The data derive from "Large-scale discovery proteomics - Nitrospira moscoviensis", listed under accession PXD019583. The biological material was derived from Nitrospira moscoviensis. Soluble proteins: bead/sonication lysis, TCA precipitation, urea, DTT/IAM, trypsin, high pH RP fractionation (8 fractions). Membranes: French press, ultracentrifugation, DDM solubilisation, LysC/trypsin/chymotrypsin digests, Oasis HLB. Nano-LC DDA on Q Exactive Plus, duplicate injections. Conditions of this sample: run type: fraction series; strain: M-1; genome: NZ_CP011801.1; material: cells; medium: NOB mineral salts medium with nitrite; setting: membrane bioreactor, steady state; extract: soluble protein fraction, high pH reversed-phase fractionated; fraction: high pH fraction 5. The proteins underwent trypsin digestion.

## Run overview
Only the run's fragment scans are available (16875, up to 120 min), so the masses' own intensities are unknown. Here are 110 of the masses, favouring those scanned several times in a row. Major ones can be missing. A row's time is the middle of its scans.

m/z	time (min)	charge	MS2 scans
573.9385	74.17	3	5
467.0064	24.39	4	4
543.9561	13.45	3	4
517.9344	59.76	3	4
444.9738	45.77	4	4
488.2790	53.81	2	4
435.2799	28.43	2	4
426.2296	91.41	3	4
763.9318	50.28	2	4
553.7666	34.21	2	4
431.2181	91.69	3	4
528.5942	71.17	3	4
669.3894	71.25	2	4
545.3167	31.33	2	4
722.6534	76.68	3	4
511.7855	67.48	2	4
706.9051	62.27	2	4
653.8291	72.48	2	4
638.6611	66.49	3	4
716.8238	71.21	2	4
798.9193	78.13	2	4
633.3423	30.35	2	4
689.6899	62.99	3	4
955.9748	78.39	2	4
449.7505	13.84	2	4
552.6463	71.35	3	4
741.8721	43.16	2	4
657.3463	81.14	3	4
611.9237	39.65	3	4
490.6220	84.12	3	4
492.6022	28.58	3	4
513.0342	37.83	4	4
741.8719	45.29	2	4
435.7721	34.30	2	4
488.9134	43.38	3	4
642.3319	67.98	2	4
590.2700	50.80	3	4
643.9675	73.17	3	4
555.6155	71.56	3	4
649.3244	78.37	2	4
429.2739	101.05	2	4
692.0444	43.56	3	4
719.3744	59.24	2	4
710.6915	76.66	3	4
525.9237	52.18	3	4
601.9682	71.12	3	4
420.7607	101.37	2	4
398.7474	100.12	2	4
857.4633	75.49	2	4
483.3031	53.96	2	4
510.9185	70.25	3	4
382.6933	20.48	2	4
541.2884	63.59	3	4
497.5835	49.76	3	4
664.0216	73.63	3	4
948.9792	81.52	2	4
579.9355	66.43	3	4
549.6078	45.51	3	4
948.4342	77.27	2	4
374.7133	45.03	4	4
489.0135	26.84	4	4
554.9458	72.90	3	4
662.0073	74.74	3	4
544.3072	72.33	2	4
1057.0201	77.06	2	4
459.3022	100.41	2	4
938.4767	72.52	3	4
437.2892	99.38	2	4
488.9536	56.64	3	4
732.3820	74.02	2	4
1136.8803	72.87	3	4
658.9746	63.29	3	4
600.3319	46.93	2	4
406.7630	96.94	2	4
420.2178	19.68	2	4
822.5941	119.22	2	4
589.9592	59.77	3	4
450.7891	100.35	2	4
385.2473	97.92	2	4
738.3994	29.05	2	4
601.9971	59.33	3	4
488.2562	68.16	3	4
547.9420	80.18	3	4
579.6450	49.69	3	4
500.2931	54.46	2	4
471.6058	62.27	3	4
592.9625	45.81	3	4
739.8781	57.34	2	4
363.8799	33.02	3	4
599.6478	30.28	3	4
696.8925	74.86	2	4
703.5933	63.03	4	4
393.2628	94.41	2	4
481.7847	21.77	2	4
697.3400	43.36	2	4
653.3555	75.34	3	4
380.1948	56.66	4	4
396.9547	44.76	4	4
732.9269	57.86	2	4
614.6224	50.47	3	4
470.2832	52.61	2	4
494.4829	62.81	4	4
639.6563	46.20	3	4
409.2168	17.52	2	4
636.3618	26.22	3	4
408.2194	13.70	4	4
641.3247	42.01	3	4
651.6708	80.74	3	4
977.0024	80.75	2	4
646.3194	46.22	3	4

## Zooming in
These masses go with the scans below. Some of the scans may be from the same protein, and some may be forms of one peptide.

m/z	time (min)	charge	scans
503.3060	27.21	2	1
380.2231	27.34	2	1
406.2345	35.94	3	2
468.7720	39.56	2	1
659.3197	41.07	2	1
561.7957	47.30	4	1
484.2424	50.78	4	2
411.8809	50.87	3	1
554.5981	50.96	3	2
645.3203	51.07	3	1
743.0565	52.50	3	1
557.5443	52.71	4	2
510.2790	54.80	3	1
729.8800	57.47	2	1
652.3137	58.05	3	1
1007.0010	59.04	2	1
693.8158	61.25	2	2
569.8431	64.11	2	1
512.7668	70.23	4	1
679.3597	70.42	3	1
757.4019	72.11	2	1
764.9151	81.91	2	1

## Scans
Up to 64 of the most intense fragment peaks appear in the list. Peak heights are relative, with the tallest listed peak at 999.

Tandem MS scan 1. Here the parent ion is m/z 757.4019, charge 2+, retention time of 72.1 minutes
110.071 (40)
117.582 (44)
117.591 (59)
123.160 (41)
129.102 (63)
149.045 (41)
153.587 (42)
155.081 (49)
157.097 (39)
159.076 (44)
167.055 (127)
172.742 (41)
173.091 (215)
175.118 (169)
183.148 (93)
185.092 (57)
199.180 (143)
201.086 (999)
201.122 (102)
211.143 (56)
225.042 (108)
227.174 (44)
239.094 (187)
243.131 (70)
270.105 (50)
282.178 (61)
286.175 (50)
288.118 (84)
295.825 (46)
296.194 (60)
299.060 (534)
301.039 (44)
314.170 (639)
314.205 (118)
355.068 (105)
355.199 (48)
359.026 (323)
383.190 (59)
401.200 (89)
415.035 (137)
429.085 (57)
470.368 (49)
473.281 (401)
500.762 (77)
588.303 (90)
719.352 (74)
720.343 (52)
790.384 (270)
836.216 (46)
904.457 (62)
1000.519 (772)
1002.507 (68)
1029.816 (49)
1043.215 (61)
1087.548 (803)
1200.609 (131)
Suggested sequence: AELISPIAMDQGLR 99%
Ion assignments:
175.12: y1
473.28: y4
588.30: y5
719.35: y6
790.38: y7
1000.52: y9
500.76: y9++
1087.55: y10
201.09: b2
314.17: b3
173.09: a2
286.18: a3
157.10: SP-CO internal
183.15: PI-CO internal
185.09: SP internal
199.18: LI-CO internal
201.12: IS internal
211.14: PI internal
227.17: LI internal
243.13: EL internal
282.18: PIA internal
296.19: LIS-H2O internal
314.21: LIS internal

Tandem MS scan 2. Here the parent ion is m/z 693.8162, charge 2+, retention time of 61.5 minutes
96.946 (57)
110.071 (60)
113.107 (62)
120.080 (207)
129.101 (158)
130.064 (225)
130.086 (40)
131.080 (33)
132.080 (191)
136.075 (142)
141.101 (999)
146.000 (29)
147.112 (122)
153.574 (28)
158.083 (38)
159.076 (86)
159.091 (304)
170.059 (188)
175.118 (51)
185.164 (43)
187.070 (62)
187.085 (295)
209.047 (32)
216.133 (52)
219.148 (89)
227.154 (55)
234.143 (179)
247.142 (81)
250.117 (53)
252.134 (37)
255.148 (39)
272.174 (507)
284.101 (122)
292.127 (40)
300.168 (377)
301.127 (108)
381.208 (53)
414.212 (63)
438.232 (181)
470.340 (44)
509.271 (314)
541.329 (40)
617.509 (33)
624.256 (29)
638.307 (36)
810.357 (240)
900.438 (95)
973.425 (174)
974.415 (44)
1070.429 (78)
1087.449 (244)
Suggested sequence: LWNYDGEAGFSK 99%
Ion assignments:
147.11: y1
234.14: y2
381.21: y3
438.23: y4
509.27: y5
638.31: y6
810.36: y8
973.43: y9
1087.45: y10
300.17: b2
414.21: b3
129.10: y1-H2O
130.09: y1-NH3
216.13: y2-H2O
1070.43: y10-NH3
272.17: a2
159.08: GE-CO internal
187.07: GE internal
292.13: GFS internal
301.13: WN internal
120.08: imm. F
136.08: imm. Y
159.09: imm. W

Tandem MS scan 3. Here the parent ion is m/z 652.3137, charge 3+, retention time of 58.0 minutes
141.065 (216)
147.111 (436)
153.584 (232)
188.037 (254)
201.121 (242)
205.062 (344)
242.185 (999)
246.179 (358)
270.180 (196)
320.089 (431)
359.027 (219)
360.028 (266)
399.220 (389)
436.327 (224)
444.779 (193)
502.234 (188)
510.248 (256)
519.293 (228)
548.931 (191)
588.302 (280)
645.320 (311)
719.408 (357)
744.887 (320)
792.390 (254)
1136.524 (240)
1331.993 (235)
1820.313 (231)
Suggested sequence: GM[Oxidation]DFPSREQFEQQIVK 90%
Ion assignments:
147.11: y1
246.18: y2
744.89: y12++
205.06: b2
320.09: b3
141.07: b2-CH4SO

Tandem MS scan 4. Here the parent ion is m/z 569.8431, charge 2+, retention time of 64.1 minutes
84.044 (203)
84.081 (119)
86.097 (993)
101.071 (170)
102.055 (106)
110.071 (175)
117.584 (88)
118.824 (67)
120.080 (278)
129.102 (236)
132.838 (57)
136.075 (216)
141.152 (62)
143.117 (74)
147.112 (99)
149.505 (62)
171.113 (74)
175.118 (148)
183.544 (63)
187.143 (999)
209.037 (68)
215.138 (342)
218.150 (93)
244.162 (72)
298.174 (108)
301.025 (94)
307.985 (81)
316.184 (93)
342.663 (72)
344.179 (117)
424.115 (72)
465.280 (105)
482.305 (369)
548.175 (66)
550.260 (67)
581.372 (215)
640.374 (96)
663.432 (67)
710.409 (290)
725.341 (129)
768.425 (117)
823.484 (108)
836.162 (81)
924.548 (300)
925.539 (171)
Suggested sequence: TITIEVPPLR 99%
Ion assignments:
175.12: y1
482.31: y4
581.37: y5
710.41: y6
924.55: y8
215.14: b2
316.18: b3
465.28: y4-NH3
298.17: b3-H2O
187.14: a2
344.18: TIE internal
84.04: imm. E-H2O
86.10: imm. L/I
102.06: imm. E

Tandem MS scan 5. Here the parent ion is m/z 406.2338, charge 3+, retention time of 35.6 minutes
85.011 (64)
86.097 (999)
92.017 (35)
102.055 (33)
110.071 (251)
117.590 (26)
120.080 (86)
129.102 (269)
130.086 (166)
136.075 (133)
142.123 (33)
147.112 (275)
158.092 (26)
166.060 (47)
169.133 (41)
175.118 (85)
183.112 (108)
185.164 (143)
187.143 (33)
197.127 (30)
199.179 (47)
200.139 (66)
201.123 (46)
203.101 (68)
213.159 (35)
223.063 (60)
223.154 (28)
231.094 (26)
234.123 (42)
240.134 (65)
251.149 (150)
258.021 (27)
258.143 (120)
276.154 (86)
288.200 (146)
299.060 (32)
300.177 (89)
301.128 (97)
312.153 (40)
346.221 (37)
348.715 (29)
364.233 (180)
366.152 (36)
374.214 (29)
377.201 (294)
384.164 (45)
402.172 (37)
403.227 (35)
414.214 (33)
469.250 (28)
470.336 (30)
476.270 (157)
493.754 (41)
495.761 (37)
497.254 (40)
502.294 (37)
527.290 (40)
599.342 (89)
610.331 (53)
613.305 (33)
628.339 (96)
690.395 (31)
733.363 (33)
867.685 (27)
Suggested sequence: LIHYTIVTEK 99%
Ion assignments:
147.11: y1
276.15: y2
377.20: y3
476.27: y4
690.40: y6
495.76: y8++
364.23: b3
527.29: b4
628.34: b5
129.10: y1-H2O
130.09: y1-NH3
258.14: y2-H2O
346.22: b3-H2O
610.33: b5-H2O
199.18: a2
183.11: VT-H2O internal
185.16: IV-CO internal
201.12: VT internal
203.10: TE-CO internal
213.16: IV internal
223.15: IH-CO internal
231.09: TE internal
251.15: IH internal
301.13: HY internal
384.16: HYT-H2O internal
402.17: HYT internal
414.21: IHY internal
86.10: imm. L/I
102.06: imm. E
110.07: imm. H
136.08: imm. Y

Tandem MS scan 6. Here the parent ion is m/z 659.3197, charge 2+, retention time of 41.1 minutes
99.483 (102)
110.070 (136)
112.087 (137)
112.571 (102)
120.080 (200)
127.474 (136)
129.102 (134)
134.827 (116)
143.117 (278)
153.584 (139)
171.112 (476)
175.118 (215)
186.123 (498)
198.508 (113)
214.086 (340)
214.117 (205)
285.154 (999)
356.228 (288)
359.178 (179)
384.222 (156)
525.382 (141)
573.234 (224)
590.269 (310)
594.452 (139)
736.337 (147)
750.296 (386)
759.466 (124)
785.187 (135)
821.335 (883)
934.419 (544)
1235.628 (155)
Suggested sequence: GINVIAC[Carbamidomethyl]PTC[Carbamidomethyl]GR 99%
Ion assignments:
175.12: y1
590.27: y5
750.30: y6
821.34: y7
934.42: y8
171.11: b2
285.15: b3
384.22: b4
143.12: a2
356.23: a4
186.12: NV-CO internal
214.12: NV internal
112.09: imm. R-NH3

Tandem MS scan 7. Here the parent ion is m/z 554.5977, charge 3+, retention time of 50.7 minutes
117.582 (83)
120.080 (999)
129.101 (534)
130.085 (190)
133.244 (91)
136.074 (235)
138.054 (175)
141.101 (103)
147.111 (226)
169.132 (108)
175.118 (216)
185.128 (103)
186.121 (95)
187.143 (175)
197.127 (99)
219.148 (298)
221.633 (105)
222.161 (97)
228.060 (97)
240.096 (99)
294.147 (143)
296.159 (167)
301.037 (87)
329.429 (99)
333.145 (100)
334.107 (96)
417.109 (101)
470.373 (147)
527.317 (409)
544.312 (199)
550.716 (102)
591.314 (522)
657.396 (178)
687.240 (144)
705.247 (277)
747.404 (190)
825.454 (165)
Suggested sequence: AM[Oxidation]EGDQGPLGVPSIM[Oxidation]K 90%
Ion assignments:
147.11: y1
294.15: y2
591.31: y5
296.16: y5++
747.40: y7
705.25: b7
129.10: y1-H2O
130.09: y1-NH3
527.32: y5-CH4SO
687.24: b7-H2O
334.11: M[Oxidation]EG internal

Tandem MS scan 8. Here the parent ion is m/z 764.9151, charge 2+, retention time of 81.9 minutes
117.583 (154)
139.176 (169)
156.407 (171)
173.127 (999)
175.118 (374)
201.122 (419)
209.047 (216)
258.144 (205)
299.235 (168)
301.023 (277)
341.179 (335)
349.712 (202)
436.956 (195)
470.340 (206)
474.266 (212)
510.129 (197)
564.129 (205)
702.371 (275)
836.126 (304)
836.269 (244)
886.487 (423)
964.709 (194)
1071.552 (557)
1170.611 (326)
Suggested sequence: TVGTVGQALVELADR 90%
Ion assignments:
175.12: y1
474.27: y4
702.37: y6
886.49: y8
201.12: b2
258.14: b3
341.18: b4-H2O
173.13: a2

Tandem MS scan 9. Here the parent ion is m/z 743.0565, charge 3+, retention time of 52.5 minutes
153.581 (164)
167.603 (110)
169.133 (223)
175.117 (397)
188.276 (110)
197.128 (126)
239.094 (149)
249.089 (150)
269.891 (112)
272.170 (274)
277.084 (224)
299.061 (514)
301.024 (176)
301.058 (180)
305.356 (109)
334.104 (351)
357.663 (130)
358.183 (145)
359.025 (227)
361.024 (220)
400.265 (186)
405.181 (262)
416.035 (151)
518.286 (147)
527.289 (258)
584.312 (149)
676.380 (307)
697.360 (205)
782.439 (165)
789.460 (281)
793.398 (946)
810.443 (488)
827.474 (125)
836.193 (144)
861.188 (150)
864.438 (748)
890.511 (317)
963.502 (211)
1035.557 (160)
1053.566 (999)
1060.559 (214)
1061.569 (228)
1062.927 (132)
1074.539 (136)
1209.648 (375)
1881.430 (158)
Suggested sequence: SNRPELIKDNPVAPQMYVR 99%
Ion assignments:
175.12: y1
793.40: y6
864.44: y7
963.50: y8
1060.56: y9
358.18: b3
697.36: b6
810.44: b7
1053.57: b9
527.29: b9++
584.31: b10++
1061.57: y18-H2O++
1035.56: b9-H2O
518.29: b9-H2O++
169.13: PV-CO internal
197.13: PV internal

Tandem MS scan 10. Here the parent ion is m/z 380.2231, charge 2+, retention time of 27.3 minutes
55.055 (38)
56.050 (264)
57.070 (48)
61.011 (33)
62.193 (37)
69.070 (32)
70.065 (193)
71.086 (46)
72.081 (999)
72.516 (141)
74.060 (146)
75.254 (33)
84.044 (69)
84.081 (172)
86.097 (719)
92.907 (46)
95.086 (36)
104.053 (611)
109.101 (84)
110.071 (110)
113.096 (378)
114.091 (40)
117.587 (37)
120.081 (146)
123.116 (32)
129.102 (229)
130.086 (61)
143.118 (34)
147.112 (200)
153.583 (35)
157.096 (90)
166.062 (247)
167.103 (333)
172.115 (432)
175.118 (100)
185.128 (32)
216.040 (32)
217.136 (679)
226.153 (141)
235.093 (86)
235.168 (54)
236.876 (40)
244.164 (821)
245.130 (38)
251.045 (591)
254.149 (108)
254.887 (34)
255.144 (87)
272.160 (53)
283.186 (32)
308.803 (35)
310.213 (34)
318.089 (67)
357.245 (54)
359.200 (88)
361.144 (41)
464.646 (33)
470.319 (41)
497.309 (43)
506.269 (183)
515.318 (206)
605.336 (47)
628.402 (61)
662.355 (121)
Suggested sequence: MIGTLPK 99%
Ion assignments:
147.11: y1
244.16: y2
357.25: y3
515.32: y5
628.40: y6
245.13: b2
129.10: y1-H2O
130.09: y1-NH3
226.15: y2-H2O
497.31: y5-H2O
217.14: a2
254.15: IGT-H2O internal
272.16: IGT internal
70.07: imm. P
74.06: imm. T
84.08: imm. K-NH3
86.10: imm. L/I
104.05: imm. M

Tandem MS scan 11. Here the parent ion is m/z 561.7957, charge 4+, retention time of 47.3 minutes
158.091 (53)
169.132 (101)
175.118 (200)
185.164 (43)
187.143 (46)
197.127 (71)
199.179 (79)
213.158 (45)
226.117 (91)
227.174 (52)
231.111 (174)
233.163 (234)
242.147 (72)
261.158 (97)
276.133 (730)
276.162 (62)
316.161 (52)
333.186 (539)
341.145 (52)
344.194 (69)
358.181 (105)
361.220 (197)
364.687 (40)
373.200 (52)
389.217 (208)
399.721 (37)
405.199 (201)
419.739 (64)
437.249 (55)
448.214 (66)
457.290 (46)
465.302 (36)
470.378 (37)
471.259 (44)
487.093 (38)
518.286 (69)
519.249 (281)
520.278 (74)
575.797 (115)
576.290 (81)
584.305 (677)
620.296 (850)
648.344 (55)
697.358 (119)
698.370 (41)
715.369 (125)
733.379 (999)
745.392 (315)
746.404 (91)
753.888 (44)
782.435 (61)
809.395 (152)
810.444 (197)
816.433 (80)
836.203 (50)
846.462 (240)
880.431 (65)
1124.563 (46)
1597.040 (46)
Suggested sequence: SNRPELIKDNPVAPQM[Oxidation]YVR as its M+1 isotope 90%
Ion assignments:
175.12: y1
437.25: y3
809.40: y6
405.20: y6++
880.43: y7
358.18: b3
697.36: b6
810.44: b7
584.31: b10++
158.09: y1-NH3
648.34: y5-CH4SO
745.39: y6-CH4SO
373.20: y6-CH4SO++
816.43: y7-CH4SO
575.80: b10-NH3++

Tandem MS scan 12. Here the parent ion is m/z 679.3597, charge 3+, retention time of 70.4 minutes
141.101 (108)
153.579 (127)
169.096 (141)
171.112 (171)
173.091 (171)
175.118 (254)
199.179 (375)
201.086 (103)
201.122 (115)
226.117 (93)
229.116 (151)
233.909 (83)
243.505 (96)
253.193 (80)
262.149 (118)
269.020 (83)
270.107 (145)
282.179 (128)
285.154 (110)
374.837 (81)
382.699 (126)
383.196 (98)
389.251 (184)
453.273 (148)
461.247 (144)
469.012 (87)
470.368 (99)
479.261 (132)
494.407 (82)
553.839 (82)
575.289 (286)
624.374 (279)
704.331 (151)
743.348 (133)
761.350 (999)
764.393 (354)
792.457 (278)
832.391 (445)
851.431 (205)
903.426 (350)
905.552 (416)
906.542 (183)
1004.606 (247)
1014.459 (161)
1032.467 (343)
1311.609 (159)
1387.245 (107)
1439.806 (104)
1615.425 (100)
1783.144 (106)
Suggested sequence: KIDGPLPALVEAAGENAQSR 99%
Ion assignments:
175.12: y1
262.15: y2
461.25: y4
575.29: y5
704.33: y6
761.35: y7
832.39: y8
903.43: y9
1032.47: y10
624.37: b6
792.46: b8
905.55: b9
453.27: b9++
1004.61: b10
743.35: y7-H2O
1014.46: y10-H2O
141.10: PA-CO internal
169.10: PA internal
173.09: EA-CO internal
201.09: EA internal
201.12: ID-CO internal
229.12: ID internal
270.11: DGP internal
282.18: LPA internal

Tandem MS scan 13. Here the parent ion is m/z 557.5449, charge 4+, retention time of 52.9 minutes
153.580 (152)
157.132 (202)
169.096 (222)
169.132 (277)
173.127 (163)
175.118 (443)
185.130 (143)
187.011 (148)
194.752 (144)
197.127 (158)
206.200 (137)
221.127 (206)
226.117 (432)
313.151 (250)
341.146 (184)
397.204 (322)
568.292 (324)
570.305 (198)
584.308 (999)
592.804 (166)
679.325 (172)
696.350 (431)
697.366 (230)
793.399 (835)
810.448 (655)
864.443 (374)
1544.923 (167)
The same neutral mass as scan 9, at another charge and at about the same time. The peaks in common include that scan's b6, b7, b10++, y1, y6 and y7.
Suggested sequence: SNRPELIKDNPVAPQMYVR 90%
Ion assignments:
175.12: y1
568.29: y4
696.35: y5
793.40: y6
397.20: y6++
864.44: y7
697.37: b6
810.45: b7
584.31: b10++
679.33: y5-NH3
169.10: AP internal
169.13: PV-CO internal
197.13: PV internal
226.12: PQ internal

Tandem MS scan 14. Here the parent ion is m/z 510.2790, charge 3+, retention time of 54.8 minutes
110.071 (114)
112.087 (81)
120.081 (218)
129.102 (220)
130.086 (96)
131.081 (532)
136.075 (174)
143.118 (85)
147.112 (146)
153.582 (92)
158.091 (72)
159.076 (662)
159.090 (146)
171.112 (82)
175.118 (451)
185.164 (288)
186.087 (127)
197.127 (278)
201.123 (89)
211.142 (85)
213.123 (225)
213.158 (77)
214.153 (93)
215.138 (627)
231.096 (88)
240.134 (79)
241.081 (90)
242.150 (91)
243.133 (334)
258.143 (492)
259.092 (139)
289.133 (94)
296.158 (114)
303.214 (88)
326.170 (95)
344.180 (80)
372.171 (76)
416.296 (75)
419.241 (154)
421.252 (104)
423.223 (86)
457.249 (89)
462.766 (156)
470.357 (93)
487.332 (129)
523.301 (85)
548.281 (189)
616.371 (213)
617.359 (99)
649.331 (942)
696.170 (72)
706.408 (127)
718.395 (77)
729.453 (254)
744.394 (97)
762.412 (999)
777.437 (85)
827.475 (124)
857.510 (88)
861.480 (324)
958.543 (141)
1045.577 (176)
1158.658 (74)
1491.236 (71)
Same neutral mass as scan 8, in a different charge state, but 27 min earlier. Recurring here: that scan's b2, b3 and y1.
Suggested sequence: TVGTVGQALVELADR 80%; or something else 20%
Ion assignments:
175.12: y1
201.12: b2
258.14: b3
827.48: b9
158.09: y1-NH3
457.25: y4-NH3
240.13: b3-H2O
112.09: imm. R-NH3

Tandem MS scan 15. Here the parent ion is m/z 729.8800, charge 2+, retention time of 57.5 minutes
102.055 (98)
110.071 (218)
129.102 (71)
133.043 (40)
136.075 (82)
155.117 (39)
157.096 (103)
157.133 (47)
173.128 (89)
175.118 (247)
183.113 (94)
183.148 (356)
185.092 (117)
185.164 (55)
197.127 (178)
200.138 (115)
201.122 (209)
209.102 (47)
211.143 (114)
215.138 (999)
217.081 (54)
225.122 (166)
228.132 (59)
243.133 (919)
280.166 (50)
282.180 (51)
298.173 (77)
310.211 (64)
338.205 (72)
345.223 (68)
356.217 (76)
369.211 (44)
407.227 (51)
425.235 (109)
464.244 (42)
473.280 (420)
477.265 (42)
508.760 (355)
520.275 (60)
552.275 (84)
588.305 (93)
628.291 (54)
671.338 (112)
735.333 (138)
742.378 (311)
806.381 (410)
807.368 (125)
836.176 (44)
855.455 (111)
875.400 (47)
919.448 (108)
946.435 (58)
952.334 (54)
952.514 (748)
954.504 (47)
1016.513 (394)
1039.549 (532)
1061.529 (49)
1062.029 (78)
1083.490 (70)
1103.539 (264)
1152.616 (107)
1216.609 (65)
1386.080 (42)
Compared with scan 1, this peptide measures about 55.04 Da lighter. Recurring here: scan 1's y1, y4 and y5. Moved by the same mass: scan 1's y7 to 735.33 (y6 here).
Suggested sequence: ELISPIAM[Oxidation]DQGLR 99%
Ion assignments:
175.12: y1
345.22: y3
473.28: y4
588.31: y5
735.33: y6
806.38: y7
919.45: y8
1016.51: y9
508.76: y9++
1103.54: y10
552.28: y10++
1216.61: y11
243.13: b2
356.22: b3
742.38: y7-CH4SO
952.51: y9-CH4SO
1039.55: y10-CH4SO
520.28: y10-CH4SO++
225.12: b2-H2O
338.21: b3-H2O
425.24: b4-H2O
102.06: a1
215.14: a2
157.10: SP-CO internal
173.13: IS-CO internal
183.11: IS-H2O internal
183.15: PI-CO internal
185.09: SP internal
201.12: IS internal
211.14: PI internal
280.17: ISP-H2O internal
282.18: PIA internal
298.17: ISP internal
369.21: SPIA internal

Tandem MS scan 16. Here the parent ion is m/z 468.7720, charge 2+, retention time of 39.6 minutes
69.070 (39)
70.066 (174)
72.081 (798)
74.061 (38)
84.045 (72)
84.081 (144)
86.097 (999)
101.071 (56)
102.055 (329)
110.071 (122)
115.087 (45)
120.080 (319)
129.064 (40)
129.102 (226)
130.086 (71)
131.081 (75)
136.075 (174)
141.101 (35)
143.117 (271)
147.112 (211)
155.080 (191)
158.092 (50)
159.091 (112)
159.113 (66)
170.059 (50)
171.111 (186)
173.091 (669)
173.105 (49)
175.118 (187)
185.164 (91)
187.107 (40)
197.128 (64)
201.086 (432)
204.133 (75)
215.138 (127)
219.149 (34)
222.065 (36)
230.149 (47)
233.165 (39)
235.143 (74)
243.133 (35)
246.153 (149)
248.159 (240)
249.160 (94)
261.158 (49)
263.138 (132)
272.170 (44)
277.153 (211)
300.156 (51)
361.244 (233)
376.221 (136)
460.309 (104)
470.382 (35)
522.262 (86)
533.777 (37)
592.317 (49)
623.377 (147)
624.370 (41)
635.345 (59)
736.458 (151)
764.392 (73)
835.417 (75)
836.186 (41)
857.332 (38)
Suggested sequence: AEIYVLTK 99%
Ion assignments:
147.11: y1
248.16: y2
361.24: y3
460.31: y4
623.38: y5
736.46: y6
201.09: b2
129.10: y1-H2O
130.09: y1-NH3
230.15: y2-H2O
173.09: a2
197.13: LT-H2O internal
215.14: LT internal
235.14: YV-CO internal
243.13: EI internal
249.16: IY-CO internal
263.14: YV internal
277.15: IY internal
376.22: IYV internal
72.08: imm. V
74.06: imm. T
84.05: imm. E-H2O
84.08: imm. K-NH3
86.10: imm. L/I
102.06: imm. E
136.08: imm. Y

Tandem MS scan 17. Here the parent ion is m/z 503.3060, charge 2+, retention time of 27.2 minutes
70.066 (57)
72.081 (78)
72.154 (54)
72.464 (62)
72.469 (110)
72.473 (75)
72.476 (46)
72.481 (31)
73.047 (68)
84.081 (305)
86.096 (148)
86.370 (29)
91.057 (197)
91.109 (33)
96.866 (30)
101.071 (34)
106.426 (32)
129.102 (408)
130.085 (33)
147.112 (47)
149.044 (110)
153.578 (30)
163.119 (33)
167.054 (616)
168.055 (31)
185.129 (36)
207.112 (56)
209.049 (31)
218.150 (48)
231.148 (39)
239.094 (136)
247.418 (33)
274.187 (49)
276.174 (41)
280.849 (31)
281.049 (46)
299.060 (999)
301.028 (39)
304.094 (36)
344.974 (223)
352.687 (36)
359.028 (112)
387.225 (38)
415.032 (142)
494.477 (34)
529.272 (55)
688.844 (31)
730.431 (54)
Suggested sequence: KFTGLQIAK 90%
Ion assignments:
147.11: y1
218.15: y2
730.43: y7
276.17: b2
129.10: y1-H2O
130.09: y1-NH3
84.08: imm. K-NH3
86.10: imm. L/I
101.07: imm. Q

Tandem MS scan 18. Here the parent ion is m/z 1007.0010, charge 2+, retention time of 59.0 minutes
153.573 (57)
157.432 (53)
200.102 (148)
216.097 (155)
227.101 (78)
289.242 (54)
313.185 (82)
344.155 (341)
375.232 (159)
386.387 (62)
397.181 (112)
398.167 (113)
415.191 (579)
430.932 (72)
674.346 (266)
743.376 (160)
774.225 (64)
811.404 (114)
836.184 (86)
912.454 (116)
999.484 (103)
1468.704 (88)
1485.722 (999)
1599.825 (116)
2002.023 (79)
Suggested sequence: SQQAIPEFLSTHPSDVTR 99%
Ion assignments:
375.23: y3
674.35: y6
811.40: y7
912.45: y8
999.48: y9
1485.72: y13
743.38: y13++
216.10: b2
344.16: b3
415.19: b4
1468.70: y13-NH3
397.18: b4-H2O
398.17: b4-NH3
200.10: QA internal
227.10: PE internal
313.19: QAI internal

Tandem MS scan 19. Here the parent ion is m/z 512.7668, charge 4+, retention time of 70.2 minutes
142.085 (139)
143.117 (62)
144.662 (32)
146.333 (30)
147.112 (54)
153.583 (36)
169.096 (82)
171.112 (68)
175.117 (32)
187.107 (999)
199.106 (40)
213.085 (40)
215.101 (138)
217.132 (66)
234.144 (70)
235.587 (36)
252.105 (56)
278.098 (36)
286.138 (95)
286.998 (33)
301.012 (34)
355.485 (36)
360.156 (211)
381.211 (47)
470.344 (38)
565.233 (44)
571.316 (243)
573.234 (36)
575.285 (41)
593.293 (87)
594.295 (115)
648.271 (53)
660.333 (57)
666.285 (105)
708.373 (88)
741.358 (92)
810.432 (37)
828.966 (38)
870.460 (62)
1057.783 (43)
Suggested sequence: DVAIHGGSLTEFLHPEVAR 90%
Ion assignments:
175.12: y1
571.32: y5
708.37: y6
215.10: b2
286.14: b3
593.29: b6
381.21: b4-H2O
575.29: b6-H2O
187.11: a2
143.12: VA-CO internal
171.11: VA internal
252.11: HGG internal

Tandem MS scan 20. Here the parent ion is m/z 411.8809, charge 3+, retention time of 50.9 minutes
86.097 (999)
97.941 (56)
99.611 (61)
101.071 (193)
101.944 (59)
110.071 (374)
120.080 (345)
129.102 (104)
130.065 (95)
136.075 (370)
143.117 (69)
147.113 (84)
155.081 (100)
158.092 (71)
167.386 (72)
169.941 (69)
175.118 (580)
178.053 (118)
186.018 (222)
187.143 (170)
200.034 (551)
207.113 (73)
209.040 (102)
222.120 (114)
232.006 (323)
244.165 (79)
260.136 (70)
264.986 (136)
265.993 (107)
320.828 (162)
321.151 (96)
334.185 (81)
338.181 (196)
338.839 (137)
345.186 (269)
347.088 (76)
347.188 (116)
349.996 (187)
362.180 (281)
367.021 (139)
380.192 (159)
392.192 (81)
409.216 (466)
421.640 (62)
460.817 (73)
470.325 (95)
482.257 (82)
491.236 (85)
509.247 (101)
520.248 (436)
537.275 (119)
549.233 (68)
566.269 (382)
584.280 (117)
Suggested sequence: ELHFGLQAYR 99%
Ion assignments:
175.12: y1
338.18: y2
409.22: y3
537.28: y4
380.19: b3
584.28: b5
158.09: y1-NH3
321.15: y2-NH3
392.19: y3-NH3
520.25: y4-NH3
362.18: b3-H2O
509.25: b4-H2O
566.27: b5-H2O
86.10: imm. L/I
101.07: imm. Q
110.07: imm. H
120.08: imm. F
136.08: imm. Y

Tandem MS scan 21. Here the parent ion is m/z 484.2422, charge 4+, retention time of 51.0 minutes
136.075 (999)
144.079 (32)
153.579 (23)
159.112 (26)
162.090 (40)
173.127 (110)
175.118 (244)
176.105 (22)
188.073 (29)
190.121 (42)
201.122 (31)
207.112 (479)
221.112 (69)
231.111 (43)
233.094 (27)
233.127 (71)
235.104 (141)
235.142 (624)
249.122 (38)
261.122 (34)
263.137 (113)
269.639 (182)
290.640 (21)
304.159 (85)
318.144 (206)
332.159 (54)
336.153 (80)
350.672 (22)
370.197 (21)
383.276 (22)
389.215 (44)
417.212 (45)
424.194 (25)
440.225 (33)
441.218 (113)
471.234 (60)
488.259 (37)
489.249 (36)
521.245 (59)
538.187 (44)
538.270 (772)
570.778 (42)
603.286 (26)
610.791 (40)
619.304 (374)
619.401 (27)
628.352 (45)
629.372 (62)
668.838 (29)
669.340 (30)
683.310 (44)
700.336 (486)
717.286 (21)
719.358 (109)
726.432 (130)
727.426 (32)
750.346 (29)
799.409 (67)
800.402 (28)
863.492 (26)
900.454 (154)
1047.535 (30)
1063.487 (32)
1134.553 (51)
Suggested sequence: YVSFTVPYARPDPHER 99%
Ion assignments:
175.12: y1
304.16: y2
441.22: y3
221.11: y3++
538.27: y4
269.64: y4++
750.35: y6
489.25: y8++
570.78: y9++
619.30: y10++
668.84: y11++
719.36: y12++
263.14: b2
424.19: y3-NH3
521.25: y4-NH3
318.14: y5-H2O++
610.79: y10-NH3++
332.16: b3-H2O
235.14: a2
173.13: TV-CO internal
201.12: TV internal
231.11: FT-H2O internal
233.13: PY-CO internal
249.12: FT internal
261.12: PY internal
336.15: SFT internal
440.23: ARPD internal
488.26: PYAR internal
700.34: PYARPD internal
136.08: imm. Y
669.34: y11++ isotope

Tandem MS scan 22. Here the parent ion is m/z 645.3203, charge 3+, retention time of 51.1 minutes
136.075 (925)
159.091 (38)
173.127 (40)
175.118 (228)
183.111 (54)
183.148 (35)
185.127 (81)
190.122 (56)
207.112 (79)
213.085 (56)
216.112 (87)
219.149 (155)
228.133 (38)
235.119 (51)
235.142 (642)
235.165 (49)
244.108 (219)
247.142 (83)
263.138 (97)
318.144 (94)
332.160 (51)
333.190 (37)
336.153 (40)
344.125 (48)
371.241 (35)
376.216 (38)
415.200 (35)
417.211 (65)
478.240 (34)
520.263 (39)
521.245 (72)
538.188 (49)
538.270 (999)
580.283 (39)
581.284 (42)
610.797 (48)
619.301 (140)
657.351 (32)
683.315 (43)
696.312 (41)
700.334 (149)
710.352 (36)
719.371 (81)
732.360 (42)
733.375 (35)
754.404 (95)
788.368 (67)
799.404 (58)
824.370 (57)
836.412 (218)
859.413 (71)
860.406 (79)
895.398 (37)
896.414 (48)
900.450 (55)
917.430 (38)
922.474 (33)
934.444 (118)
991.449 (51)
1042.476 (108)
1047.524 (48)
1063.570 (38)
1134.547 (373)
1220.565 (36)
The same neutral mass as scan 21, at another charge and at about the same time. Recurring here: that scan's b2, y1, y4 and y10++.
Suggested sequence: YVSFTVPYARPDPHER 90%
Ion assignments:
175.12: y1
538.27: y4
619.30: y10++
836.41: y14++
263.14: b2
520.26: y4-H2O
521.25: y4-NH3
318.14: y5-H2O++
1220.57: y10-NH3
610.80: y10-NH3++
710.35: y12-H2O++
332.16: b3-H2O
235.14: a2
213.09: PD internal
235.12: PH internal
336.15: SFT internal
700.33: PYARPD internal
136.08: imm. Y

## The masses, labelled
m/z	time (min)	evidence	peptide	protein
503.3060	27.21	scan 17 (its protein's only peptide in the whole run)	KFTGLQIAK	Putative Cytochrome c biogenesis protein, ResB-like (A0A0K2G842) (rests on one peptide)
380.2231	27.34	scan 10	MIGTLPK	Uncharacterized protein (A0A0K2GD88)
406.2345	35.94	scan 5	LIHYTIVTEK	HD/PDEase domain-containing protein (A0A0K2GH56)
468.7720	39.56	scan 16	AEIYVLTK	tufB
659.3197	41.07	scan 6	GINVIAC[Carbamidomethyl]PTC[Carbamidomethyl]GR	ispG
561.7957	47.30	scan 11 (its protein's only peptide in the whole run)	SNRPELIKDNPVAPQM[Oxidation]YVR as its M+1 isotope	Uncharacterized protein (A0A0K2GCE6) (rests on one peptide)
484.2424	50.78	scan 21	YVSFTVPYARPDPHER	HD/PDEase domain-containing protein (A0A0K2GH56)
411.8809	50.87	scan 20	ELHFGLQAYR	Putative Peptidase M48, Ste24p (A0A0K2GFH7)
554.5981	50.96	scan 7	AM[Oxidation]EGDQGPLGVPSIM[Oxidation]K	tufB
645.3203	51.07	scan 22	YVSFTVPYARPDPHER	HD/PDEase domain-containing protein (A0A0K2GH56)
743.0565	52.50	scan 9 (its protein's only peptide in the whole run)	SNRPELIKDNPVAPQMYVR	Uncharacterized protein (A0A0K2GCE6) (rests on one peptide)
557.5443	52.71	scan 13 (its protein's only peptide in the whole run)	SNRPELIKDNPVAPQMYVR	Uncharacterized protein (A0A0K2GCE6) (rests on one peptide)
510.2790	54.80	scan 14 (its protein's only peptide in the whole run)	TVGTVGQALVELADR (uncertain)	Putative Orotate phosphoribosyltransferase (Modular protein) (A0A0K2G6D8), if the peptide is right (rests on one peptide)
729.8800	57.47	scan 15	ELISPIAM[Oxidation]DQGLR	tufB
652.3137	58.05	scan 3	GM[Oxidation]DFPSREQFEQQIVK	HD/PDEase domain-containing protein (A0A0K2GH56)
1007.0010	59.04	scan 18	SQQAIPEFLSTHPSDVTR	Putative Peptidase M48, Ste24p (A0A0K2GFH7)
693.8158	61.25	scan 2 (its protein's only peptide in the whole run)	LWNYDGEAGFSK	Putative isocitrate dehydrogenase (NADP) (A0A0K2GEJ0) (rests on one peptide)
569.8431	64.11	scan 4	TITIEVPPLR	atoC
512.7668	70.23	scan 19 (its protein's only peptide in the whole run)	DVAIHGGSLTEFLHPEVAR	coaD (rests on one peptide)
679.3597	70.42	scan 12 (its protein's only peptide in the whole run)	KIDGPLPALVEAAGENAQSR	DNA 3'-5' helicase (A0A0K2G9J8) (rests on one peptide)
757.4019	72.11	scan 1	AELISPIAMDQGLR	tufB
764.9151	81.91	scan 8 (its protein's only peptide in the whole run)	TVGTVGQALVELADR	Putative Orotate phosphoribosyltransferase (Modular protein) (A0A0K2G6D8) (rests on one peptide)

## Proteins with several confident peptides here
- Scans 1, 7, 15 and 16: 4 peptides of Elongation factor Tu (tufB, A0A0K2G9S8). These scans cover residues 183-198, 314-321 and 368-381 of its 401 residues.
- Scans 3, 5, 21 and 22: 3 peptides of HD/PDEase domain-containing protein (NITMOv2_3545, A0A0K2GH56). These scans cover residues 24-39, 237-246 and 364-379 of its 472 residues.
- Scans 18 and 20: 2 peptides of Putative Peptidase M48, Ste24p (NITMOv2_3322, A0A0K2GFH7). These scans cover residues 67-76 and 259-276 of its 316 residues.